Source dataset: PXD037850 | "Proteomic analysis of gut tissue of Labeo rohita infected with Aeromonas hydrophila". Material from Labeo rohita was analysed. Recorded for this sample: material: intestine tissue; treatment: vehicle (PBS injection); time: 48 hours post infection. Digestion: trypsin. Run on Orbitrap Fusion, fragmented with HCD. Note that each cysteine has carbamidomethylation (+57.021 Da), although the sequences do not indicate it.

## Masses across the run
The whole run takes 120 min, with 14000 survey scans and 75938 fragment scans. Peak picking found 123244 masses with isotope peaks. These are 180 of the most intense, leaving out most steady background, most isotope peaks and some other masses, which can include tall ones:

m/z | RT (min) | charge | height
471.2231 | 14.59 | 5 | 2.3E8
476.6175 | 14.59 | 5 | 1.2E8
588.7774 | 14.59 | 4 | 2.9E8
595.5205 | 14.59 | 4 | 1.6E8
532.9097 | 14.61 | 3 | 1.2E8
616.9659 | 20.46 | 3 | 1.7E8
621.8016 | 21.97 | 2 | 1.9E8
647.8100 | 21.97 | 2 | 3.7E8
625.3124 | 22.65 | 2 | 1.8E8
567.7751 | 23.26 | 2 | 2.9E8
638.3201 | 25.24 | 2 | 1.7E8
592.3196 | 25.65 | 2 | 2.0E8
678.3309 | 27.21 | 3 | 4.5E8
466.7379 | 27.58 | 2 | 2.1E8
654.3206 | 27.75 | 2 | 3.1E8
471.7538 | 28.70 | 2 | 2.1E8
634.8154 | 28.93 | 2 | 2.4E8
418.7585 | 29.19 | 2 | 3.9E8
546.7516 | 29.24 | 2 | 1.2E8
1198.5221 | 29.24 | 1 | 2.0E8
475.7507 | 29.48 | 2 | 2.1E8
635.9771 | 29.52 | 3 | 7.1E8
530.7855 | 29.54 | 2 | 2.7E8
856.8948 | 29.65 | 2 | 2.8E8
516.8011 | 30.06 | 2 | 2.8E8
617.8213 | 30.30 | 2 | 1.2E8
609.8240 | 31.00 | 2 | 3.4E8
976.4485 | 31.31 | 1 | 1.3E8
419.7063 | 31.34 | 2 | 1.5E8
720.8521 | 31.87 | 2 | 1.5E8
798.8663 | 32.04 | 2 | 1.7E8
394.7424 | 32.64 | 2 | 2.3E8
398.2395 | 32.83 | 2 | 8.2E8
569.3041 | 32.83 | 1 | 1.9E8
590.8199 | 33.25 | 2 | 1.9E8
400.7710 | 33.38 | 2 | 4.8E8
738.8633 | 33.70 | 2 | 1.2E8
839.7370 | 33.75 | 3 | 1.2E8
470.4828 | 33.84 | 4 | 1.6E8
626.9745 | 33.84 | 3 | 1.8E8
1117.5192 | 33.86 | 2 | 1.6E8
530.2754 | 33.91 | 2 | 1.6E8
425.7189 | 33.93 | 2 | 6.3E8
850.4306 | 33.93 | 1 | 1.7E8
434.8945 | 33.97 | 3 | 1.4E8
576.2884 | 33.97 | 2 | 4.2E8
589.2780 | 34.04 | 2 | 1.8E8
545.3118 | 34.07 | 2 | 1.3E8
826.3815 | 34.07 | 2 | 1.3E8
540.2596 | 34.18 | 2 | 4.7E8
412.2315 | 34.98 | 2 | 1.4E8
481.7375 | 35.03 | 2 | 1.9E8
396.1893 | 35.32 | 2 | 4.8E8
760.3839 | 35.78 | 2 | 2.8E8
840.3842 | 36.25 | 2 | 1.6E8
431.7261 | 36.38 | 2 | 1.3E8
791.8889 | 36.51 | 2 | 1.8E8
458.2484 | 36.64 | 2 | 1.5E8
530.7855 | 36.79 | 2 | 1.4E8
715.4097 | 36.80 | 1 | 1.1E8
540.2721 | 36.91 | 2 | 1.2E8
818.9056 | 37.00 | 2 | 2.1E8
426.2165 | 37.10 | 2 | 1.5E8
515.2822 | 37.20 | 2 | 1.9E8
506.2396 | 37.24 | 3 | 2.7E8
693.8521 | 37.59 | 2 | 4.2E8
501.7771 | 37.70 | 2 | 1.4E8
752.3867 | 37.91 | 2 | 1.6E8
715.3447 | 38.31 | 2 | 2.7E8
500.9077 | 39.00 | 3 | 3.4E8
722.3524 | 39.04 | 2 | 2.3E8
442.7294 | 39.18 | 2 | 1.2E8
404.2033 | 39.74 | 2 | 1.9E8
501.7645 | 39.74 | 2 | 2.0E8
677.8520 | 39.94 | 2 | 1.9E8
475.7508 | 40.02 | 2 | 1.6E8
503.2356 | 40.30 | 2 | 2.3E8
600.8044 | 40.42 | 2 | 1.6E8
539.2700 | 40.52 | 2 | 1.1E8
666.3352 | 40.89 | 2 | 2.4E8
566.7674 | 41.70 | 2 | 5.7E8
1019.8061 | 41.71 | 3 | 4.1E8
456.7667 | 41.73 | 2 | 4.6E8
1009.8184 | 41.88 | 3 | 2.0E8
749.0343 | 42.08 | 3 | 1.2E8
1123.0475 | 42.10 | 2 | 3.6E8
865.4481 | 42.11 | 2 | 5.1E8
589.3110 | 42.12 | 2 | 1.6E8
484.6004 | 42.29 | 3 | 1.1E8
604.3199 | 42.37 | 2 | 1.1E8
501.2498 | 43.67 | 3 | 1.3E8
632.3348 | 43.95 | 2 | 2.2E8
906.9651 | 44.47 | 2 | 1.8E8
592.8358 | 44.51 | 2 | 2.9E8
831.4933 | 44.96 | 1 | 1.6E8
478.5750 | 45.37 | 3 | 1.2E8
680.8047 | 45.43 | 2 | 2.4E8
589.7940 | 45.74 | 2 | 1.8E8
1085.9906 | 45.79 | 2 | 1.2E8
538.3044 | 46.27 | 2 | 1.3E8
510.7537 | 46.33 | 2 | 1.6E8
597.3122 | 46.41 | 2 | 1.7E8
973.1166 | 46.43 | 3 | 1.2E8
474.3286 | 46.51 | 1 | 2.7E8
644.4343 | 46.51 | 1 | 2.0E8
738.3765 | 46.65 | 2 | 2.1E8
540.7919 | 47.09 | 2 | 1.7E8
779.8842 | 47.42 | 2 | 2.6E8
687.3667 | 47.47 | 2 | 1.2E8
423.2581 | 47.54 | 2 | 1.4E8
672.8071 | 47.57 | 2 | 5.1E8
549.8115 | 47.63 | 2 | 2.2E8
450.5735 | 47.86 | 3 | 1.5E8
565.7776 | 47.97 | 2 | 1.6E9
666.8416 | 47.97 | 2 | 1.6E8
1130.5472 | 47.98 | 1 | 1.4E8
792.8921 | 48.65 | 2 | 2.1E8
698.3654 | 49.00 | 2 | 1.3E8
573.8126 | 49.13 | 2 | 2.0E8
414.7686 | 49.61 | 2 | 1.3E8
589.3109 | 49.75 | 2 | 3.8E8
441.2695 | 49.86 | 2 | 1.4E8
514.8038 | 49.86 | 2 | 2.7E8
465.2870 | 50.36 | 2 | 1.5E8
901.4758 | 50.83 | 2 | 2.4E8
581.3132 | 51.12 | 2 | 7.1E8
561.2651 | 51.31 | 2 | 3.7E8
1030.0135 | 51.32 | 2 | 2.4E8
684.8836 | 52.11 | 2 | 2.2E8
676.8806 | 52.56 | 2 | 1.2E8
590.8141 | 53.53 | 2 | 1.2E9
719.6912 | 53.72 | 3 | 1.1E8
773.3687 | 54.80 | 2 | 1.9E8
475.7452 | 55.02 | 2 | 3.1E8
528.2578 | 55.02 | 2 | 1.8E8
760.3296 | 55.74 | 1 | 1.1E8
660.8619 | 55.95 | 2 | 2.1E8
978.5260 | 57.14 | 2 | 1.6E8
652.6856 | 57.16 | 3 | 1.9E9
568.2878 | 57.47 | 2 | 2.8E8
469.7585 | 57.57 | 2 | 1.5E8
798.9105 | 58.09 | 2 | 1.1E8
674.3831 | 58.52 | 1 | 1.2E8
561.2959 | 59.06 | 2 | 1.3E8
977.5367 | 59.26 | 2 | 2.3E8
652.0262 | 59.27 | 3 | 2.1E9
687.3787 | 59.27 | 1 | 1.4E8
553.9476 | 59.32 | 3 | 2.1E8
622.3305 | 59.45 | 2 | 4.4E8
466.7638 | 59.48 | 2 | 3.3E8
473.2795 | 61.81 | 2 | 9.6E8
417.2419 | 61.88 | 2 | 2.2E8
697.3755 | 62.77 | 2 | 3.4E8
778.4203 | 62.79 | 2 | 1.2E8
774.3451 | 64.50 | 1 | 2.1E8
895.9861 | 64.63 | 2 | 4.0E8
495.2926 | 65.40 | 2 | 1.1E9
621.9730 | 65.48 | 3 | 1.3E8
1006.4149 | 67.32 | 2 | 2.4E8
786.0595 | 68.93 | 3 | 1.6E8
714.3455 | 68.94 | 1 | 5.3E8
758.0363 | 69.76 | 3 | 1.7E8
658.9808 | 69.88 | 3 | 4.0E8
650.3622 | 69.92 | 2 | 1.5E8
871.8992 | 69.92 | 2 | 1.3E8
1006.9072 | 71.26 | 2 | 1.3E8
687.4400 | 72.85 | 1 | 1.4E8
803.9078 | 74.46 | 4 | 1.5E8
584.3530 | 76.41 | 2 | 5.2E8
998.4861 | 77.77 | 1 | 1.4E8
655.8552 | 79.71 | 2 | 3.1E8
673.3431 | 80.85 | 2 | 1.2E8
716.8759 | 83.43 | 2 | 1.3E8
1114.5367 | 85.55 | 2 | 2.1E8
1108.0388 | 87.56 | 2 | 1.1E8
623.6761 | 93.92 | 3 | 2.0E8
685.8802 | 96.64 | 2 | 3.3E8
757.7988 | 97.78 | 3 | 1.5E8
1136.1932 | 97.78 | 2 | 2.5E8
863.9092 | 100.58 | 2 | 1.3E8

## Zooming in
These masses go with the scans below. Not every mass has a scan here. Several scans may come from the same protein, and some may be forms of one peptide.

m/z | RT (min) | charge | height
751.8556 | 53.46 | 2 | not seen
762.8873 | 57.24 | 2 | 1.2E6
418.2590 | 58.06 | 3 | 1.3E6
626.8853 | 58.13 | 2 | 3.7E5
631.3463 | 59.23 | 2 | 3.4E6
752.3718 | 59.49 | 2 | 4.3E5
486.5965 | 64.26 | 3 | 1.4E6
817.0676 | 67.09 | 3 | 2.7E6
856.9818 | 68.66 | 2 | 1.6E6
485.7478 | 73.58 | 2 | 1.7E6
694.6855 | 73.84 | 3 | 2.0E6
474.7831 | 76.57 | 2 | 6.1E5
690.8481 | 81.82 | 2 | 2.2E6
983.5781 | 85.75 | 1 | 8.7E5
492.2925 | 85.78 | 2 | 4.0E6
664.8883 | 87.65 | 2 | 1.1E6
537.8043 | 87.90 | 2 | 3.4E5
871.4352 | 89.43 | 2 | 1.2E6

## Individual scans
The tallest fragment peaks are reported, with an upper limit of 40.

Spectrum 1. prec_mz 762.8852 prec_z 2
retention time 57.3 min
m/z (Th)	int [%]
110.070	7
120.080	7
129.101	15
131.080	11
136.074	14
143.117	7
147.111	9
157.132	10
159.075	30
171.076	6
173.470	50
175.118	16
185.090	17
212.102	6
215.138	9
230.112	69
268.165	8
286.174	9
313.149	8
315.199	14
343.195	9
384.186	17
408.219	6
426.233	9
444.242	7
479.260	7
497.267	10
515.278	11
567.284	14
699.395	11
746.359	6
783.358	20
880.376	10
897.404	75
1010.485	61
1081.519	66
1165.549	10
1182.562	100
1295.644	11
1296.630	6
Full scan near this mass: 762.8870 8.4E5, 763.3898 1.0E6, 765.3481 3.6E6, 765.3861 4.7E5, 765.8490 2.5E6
Suggested sequence: SAAITALNSESSFAR
Confidence in the match: confident, 99%
From: Citrate synthase (ROHU_033388, A0A498LAX4)
Fragment annotation: 175.12 is y1, 567.28 is y5, 783.36 is y7, 897.40 is y8, 1010.49 is y9, 1081.52 is y10, 1182.56 is y11, 1295.64 is y12, 159.08 is b2, 230.11 is b3, 343.20 is b4, 444.24 is b5, 515.28 is b6, 880.38 is y8-NH3, 1165.55 is y11-NH3, 212.10 is b3-H2O, 426.23 is b5-H2O, 497.27 is b6-H2O, 131.08 is a2, 315.20 is a4, 215.14 is int IT, 268.17 is int AIT-H2O, 286.17 is int AIT, 120.08 is imm(F)

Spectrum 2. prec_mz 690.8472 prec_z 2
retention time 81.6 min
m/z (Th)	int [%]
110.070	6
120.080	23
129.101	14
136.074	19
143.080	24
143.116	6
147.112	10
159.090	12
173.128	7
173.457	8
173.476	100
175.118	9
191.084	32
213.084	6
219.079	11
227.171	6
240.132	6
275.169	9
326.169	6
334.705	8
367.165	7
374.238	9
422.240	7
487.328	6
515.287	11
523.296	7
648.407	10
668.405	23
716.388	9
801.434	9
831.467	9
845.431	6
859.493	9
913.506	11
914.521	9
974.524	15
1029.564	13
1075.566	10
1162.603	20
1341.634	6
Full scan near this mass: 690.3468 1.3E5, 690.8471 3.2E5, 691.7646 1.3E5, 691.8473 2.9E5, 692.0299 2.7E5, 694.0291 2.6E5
Suggested sequence: SMSTDGLMALVGAK
Confidence in the match: confident, 99%
From: Citrate synthase (ROHU_033388, A0A498LAX4)
Fragment annotation: 147.11 is y1, 275.17 is y3, 374.24 is y4, 487.33 is y5, 859.49 is y9, 974.52 is y10, 1075.57 is y11, 1162.60 is y12, 219.08 is b2, 129.10 is y1-H2O, 191.08 is a2

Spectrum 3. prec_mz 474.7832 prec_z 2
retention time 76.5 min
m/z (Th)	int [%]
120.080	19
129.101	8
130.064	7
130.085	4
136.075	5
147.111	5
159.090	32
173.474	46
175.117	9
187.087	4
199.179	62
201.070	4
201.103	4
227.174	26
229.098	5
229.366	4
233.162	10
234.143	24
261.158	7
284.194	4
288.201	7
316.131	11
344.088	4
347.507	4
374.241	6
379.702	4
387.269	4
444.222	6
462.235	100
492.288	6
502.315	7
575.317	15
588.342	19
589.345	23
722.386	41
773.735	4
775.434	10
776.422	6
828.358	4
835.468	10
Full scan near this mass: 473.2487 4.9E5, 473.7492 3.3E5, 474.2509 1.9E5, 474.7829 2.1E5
Suggested sequence: LLFLPMSK
Confidence in the match: confident, 99%
From: Dehydrogenase reductase SDR family member 13-like protein (ROHU_011870, A0A498LHI3)
Fragment annotation: 147.11 is y1, 234.14 is y2, 462.24 is y4, 575.32 is y5, 722.39 is y6, 835.47 is y7, 227.17 is b2, 374.24 is b3, 129.10 is y1-H2O, 130.09 is y1-NH3, 444.22 is y4-H2O, 199.18 is a2, 201.10 is int PM-CO, 229.10 is int PM, 233.16 is int LF-CO, 261.16 is int LF, 316.13 is int PMS, 120.08 is imm(F)

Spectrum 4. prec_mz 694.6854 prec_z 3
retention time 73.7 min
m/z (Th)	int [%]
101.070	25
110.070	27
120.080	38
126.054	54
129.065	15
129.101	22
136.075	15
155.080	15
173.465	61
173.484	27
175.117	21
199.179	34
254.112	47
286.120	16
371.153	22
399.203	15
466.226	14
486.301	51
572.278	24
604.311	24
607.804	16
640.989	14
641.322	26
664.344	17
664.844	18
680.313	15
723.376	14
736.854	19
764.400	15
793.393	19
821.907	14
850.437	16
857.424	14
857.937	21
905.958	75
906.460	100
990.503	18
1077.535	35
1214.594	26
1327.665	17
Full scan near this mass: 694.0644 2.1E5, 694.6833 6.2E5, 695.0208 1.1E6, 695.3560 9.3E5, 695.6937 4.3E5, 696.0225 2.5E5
Suggested sequence: [+42.0106]-TQPADSILHSGYFHPTLR
Confidence in the match: confident, 99%
From: Delta-aminolevulinic acid dehydratase (H4Q32_002365, A0ABQ8MMZ3)
Fragment annotation: 175.12 is y1, 486.30 is y4, 990.50 is y8, 1077.54 is y9, 1214.59 is y10, 607.80 is y10^2+, 1327.67 is y11, 664.34 is y11^2+, 764.40 is y13^2+, 821.91 is y14^2+, 857.42 is y15^2+, 905.96 is y16^2+, 604.31 is y16^3+, 254.11 is b2-H2O, 850.44 is b8-H2O, 371.15 is int PADS, 101.07 is imm(Q), 110.07 is imm(H), 120.08 is imm(F), 136.08 is imm(Y), 664.84 is y11^2+ iso1, 906.46 is y16^2+ iso1

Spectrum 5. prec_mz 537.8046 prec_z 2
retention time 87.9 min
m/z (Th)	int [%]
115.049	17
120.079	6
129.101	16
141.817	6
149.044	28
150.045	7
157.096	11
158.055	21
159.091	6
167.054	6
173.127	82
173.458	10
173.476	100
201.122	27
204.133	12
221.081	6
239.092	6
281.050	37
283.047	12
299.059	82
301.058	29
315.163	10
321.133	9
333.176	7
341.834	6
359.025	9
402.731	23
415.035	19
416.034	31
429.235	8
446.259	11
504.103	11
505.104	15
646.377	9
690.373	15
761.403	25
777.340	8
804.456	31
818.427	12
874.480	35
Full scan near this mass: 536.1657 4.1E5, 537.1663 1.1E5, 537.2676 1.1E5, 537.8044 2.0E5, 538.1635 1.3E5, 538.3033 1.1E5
Suggested sequence: SILDSLLEGK
Confidence in the match: confident, 99%
From: Uncharacterized protein (H4Q32_000039, A0ABQ8LHI2)
Fragment annotation: 204.13 is y2, 333.18 is y3, 446.26 is y4, 646.38 is y6, 761.40 is y7, 874.48 is y8, 201.12 is b2, 429.24 is b4, 129.10 is y1-H2O, 315.16 is y3-H2O, 173.13 is a2

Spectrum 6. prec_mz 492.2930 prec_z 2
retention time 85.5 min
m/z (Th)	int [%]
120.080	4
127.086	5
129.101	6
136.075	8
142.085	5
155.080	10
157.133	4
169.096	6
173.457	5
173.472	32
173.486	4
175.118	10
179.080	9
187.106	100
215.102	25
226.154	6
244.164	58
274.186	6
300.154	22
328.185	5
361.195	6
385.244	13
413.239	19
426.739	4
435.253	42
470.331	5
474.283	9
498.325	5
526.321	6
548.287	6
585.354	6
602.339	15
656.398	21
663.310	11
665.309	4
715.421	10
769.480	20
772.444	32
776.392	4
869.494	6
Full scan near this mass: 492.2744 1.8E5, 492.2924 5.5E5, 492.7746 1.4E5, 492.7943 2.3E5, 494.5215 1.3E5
Suggested sequence: DVLADLIPK
Confidence in the match: confident, 99%
From: Citrate synthase (ROHU_033388, A0A498LAX4)
Fragment annotation: 244.16 is y2, 470.33 is y4, 585.35 is y5, 656.40 is y6, 769.48 is y7, 385.24 is y7^2+, 215.10 is b2, 328.19 is b3, 129.10 is y1-H2O, 226.15 is y2-H2O, 187.11 is a2, 300.15 is int LAD, 413.24 is int LADL

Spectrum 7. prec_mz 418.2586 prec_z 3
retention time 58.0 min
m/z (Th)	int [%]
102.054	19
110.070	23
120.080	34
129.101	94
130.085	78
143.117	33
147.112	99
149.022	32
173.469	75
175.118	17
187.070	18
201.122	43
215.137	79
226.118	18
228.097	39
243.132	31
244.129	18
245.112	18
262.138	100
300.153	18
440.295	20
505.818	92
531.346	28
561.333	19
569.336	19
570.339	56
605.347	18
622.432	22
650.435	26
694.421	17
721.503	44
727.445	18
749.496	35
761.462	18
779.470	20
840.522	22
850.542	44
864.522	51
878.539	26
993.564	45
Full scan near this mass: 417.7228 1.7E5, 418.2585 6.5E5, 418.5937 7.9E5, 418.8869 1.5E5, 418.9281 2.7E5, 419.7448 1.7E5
Suggested sequence: IEGLLRPLVDK
Confidence in the match: confident, 99%
From: Delta-aminolevulinic acid dehydratase (H4Q32_002365, A0ABQ8MMZ3)
Fragment annotation: 147.11 is y1, 262.14 is y2, 727.45 is y6, 840.52 is y7, 505.82 is y9^2+, 570.34 is y10^2+, 243.13 is b2, 300.15 is b3, 779.47 is b7, 129.10 is y1-H2O, 130.09 is y1-NH3, 244.13 is y2-H2O, 245.11 is y2-NH3, 561.33 is y10-H2O^2+, 761.46 is b7-H2O, 215.14 is a2, 187.07 is int EG, 440.30 is int GLLR, 102.05 is imm(E)

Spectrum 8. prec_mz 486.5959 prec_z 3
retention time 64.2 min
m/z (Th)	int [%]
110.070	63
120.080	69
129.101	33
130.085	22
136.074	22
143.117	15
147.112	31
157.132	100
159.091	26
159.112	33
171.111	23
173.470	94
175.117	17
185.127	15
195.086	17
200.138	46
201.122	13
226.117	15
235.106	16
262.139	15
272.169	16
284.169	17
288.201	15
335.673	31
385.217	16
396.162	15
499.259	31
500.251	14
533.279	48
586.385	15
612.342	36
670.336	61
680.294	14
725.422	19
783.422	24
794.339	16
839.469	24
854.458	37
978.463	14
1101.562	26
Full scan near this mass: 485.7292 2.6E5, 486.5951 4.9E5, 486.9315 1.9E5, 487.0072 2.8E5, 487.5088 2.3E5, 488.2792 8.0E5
Suggested sequence: LGSVDFNLLNTHK
Confidence in the match: confident, 99%
From: Dehydrogenase reductase SDR family member 13-like protein (ROHU_011870, A0A498LHI3)
Fragment annotation: 147.11 is y1, 284.17 is y2, 385.22 is y3, 499.26 is y4, 612.34 is y5, 725.42 is y6, 839.47 is y7, 1101.56 is y9, 171.11 is b2, 129.10 is y1-H2O, 130.09 is y1-NH3, 143.12 is a2, 110.07 is imm(H), 120.08 is imm(F)

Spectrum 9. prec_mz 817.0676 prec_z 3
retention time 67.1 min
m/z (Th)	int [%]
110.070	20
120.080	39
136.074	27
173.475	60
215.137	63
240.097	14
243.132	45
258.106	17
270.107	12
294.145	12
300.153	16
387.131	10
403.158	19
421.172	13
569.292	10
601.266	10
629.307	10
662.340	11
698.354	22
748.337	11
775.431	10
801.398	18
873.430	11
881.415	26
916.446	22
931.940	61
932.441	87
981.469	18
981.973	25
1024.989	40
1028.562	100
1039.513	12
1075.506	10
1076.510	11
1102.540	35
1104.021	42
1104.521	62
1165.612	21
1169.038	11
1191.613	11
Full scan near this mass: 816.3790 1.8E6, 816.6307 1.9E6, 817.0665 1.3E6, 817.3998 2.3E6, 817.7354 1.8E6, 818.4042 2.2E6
Suggested sequence: LEGTSVTCYCLHPGVISTEIGR
Confidence in the match: confident, 99%
From: Dehydrogenase reductase SDR family member 13-like protein (ROHU_011870, A0A498LHI3)
Fragment annotation: 662.34 is y6, 775.43 is y7, 1028.56 is y10, 1165.61 is y11, 801.40 is y14^2+, 881.42 is y15^2+, 931.94 is y16^2+, 981.47 is y17^2+, 1024.99 is y18^2+, 1075.51 is y19^2+, 1104.02 is y20^2+, 243.13 is b2, 300.15 is b3, 569.29 is b6-H2O, 215.14 is a2, 110.07 is imm(H), 136.07 is imm(Y), 932.44 is y16^2+ iso1, 981.97 is y17^2+ iso1, 1104.52 is y20^2+ iso1

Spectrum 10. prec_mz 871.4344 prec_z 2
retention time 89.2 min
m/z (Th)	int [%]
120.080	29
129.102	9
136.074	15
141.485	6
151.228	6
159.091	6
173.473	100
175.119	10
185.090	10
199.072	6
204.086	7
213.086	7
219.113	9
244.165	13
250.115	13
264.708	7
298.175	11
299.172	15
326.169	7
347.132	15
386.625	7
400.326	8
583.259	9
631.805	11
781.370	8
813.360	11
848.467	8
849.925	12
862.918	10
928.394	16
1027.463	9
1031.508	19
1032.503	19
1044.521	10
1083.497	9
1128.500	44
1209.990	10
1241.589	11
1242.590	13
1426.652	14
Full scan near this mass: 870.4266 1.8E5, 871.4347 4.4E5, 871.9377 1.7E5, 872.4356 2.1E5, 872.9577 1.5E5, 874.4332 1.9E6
Suggested sequence: TTIGQITVDMVYGGMR
Confidence in the match: probable, 90%
From: Citrate synthase (ROHU_033388, A0A498LAX4)
Fragment annotation: 175.12 is y1, 583.26 is y5, 813.36 is y7, 928.39 is y8, 1027.46 is y9, 1128.50 is y10, 1241.59 is y11, 1426.65 is y13, 185.09 is b2-H2O, 298.18 is b3-H2O, 862.92 is prec-NH3^2+, 136.07 is imm(Y), 1242.59 is y11 iso1

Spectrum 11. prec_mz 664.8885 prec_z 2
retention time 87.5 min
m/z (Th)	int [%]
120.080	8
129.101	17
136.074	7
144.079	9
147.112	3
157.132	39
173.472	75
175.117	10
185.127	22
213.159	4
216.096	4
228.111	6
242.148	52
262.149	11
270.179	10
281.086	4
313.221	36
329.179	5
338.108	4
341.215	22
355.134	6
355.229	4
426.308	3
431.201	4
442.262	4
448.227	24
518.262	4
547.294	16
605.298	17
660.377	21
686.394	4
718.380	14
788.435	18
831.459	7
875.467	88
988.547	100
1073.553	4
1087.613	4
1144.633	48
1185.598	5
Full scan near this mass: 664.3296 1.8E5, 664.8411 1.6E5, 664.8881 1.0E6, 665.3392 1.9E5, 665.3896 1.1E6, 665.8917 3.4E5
Suggested sequence: ALGVLSQLVWSR
Confidence in the match: confident, 99%
From: Citrate synthase (ROHU_033388, A0A498LAX4)
Fragment annotation: 175.12 is y1, 262.15 is y2, 448.23 is y3, 547.29 is y4, 660.38 is y5, 788.44 is y6, 875.47 is y7, 988.55 is y8, 1087.61 is y9, 1144.63 is y10, 185.13 is b2, 242.15 is b3, 341.22 is b4, 431.20 is y3-NH3, 157.13 is a2, 313.22 is a4, 213.16 is int VL, 216.10 is int SQ, 270.18 is int LGV, 329.18 is int LSQ, 442.26 is int LSQL

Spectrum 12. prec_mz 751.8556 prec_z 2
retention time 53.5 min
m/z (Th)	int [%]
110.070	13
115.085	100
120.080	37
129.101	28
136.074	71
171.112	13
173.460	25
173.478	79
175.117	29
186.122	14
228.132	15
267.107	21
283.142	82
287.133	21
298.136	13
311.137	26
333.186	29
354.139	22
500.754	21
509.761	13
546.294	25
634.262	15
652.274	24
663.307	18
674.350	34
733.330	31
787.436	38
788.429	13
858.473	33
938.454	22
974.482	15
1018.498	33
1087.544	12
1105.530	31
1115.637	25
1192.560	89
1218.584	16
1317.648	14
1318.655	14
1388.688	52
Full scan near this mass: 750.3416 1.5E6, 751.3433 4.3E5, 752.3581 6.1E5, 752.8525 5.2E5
Suggested sequence: YFSSCALQNVSAR
Confidence in the match: confident, 99%
From: Dehydrogenase reductase SDR family member 13-like protein (ROHU_011870, A0A498LHI3)
Fragment annotation: 175.12 is y1, 333.19 is y3, 546.29 is y5, 674.35 is y6, 787.44 is y7, 858.47 is y8, 1018.50 is y9, 509.76 is y9^2+, 1105.53 is y10, 1192.56 is y11, 311.14 is b2, 500.75 is y9-H2O^2+, 283.14 is a2, 120.08 is imm(F), 136.07 is imm(Y)

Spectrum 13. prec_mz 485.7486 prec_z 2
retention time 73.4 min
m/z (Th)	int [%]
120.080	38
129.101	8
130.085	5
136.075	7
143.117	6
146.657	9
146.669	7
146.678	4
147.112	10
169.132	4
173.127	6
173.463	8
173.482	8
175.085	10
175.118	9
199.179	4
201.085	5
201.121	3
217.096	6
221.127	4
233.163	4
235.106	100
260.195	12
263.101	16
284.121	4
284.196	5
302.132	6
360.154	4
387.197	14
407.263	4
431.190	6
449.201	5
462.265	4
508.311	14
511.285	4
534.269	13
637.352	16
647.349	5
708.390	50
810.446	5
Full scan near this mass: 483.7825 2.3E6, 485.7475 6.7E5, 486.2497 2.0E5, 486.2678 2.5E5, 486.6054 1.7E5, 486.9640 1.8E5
Suggested sequence: DFAETFLK
Confidence in the match: confident, 99%
From: Dehydrogenase reductase SDR family member 13-like protein (ROHU_011870, A0A498LHI3)
Fragment annotation: 147.11 is y1, 260.20 is y2, 407.26 is y3, 508.31 is y4, 637.35 is y5, 708.39 is y6, 263.10 is b2, 129.10 is y1-H2O, 130.09 is y1-NH3, 235.11 is a2, 201.09 is int AE, 284.12 is int AET-H2O, 302.13 is int AET, 449.20 is int FAET, 120.08 is imm(F)

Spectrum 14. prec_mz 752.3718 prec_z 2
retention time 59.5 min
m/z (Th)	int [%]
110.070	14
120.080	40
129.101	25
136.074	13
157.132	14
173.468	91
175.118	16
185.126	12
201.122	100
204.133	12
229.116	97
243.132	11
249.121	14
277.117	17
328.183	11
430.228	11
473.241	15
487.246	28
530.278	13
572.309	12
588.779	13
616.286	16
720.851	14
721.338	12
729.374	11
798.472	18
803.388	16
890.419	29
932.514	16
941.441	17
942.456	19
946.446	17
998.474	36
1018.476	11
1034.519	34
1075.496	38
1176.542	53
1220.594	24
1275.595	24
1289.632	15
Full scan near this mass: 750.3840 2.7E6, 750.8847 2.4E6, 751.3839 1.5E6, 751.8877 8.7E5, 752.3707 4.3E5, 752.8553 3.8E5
Suggested sequence: DLVTGQSSWHAFR
Confidence in the match: confident, 99%
From: Dehydrogenase reductase SDR family member 13-like protein (ROHU_011870, A0A498LHI3)
Fragment annotation: 175.12 is y1, 530.28 is y4, 803.39 is y6, 890.42 is y7, 1018.48 is y8, 1075.50 is y9, 1176.54 is y10, 588.78 is y10^2+, 229.12 is b2, 328.18 is b3, 201.12 is a2, 110.07 is imm(H), 120.08 is imm(F)
Looks chimeric with: VEFEGPDIEGPEGK (2+, m/z 751.85): 204.13 is y2, 430.23 is y4, 487.25 is y5, 616.29 is y6, 729.37 is y7, 998.47 is y10

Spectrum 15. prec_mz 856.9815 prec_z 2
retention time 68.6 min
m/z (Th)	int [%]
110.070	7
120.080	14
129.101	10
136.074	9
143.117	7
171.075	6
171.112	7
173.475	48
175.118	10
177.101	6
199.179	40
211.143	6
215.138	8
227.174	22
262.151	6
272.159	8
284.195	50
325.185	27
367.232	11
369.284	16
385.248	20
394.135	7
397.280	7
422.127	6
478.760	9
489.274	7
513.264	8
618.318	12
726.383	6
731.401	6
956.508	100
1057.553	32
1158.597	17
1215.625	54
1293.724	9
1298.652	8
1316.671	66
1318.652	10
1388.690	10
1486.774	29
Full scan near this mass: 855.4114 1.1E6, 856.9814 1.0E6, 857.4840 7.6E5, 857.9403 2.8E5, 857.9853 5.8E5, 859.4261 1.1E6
Suggested sequence: LIGLTGTTPQIEQVSR
Confidence in the match: confident, 99%
From: SCO1 mitochondrial (ROHU_025462, A0A498MKC8)
Fragment annotation: 175.12 is y1, 262.15 is y2, 489.27 is y4, 618.32 is y5, 731.40 is y6, 956.51 is y8, 478.76 is y8^2+, 1057.55 is y9, 1158.60 is y10, 1215.63 is y11, 1316.67 is y12, 1486.77 is y14, 227.17 is b2, 284.20 is b3, 397.28 is b4, 1298.65 is y12-H2O, 199.18 is a2, 369.28 is a4, 143.12 is int IG-CO, 171.11 is int IG, 215.14 is int LT, 272.16 is int GLT

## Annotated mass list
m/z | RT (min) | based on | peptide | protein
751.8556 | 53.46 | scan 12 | YFSSCALQNVSAR | Dehydrogenase reductase SDR family member 13-like protein (A0A498LHI3)
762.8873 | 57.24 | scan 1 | SAAITALNSESSFAR | Citrate synthase (A0A498LAX4)
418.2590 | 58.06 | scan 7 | IEGLLRPLVDK | Delta-aminolevulinic acid dehydratase (A0ABQ8MMZ3)
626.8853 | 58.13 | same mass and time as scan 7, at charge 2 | IEGLLRPLVDK | Delta-aminolevulinic acid dehydratase (A0ABQ8MMZ3)
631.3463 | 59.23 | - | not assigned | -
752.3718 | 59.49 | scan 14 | DLVTGQSSWHAFR | Dehydrogenase reductase SDR family member 13-like protein (A0A498LHI3)
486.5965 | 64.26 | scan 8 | LGSVDFNLLNTHK | Dehydrogenase reductase SDR family member 13-like protein (A0A498LHI3)
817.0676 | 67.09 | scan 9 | LEGTSVTCYCLHPGVISTEIGR | Dehydrogenase reductase SDR family member 13-like protein (A0A498LHI3)
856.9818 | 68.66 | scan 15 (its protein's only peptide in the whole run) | LIGLTGTTPQIEQVSR | SCO1 mitochondrial (A0A498MKC8) (rests on one peptide)
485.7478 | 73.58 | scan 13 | DFAETFLK | Dehydrogenase reductase SDR family member 13-like protein (A0A498LHI3)
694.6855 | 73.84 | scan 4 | [+42.0106]-TQPADSILHSGYFHPTLR | Delta-aminolevulinic acid dehydratase (A0ABQ8MMZ3)
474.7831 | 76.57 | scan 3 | LLFLPMSK | Dehydrogenase reductase SDR family member 13-like protein (A0A498LHI3)
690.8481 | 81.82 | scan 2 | SMSTDGLMALVGAK | Citrate synthase (A0A498LAX4)
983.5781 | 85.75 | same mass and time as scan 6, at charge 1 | DVLADLIPK | Citrate synthase (A0A498LAX4)
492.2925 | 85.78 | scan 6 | DVLADLIPK | Citrate synthase (A0A498LAX4)
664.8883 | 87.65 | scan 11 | ALGVLSQLVWSR | Citrate synthase (A0A498LAX4)
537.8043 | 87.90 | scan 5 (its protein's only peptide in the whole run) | SILDSLLEGK | Uncharacterized protein (A0ABQ8LHI2) (rests on one peptide)
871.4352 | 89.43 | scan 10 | TTIGQITVDMVYGGMR | Citrate synthase (A0A498LAX4)

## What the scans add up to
- Scans 1, 2, 6, 10 and 11: 5 peptides of Citrate synthase (ROHU_033388, A0A498LAX4). These scans cover residues 559-567, 582-597, 693-707, 953-964 and 975-988 of its 990 residues.
- Scans 3, 8, 9, 12, 13 and 14: 6 peptides of Dehydrogenase reductase SDR family member 13-like protein (ROHU_011870, A0A498LHI3). These scans cover residues 307-314, 378-403, 423-444, 452-459 and 488-500 of its 547 residues.
- Scans 4 and 7: 2 peptides of Delta-aminolevulinic acid dehydratase (H4Q32_002365, A0ABQ8MMZ3). These scans cover residues 2-19 and 63-73 of its 331 residues.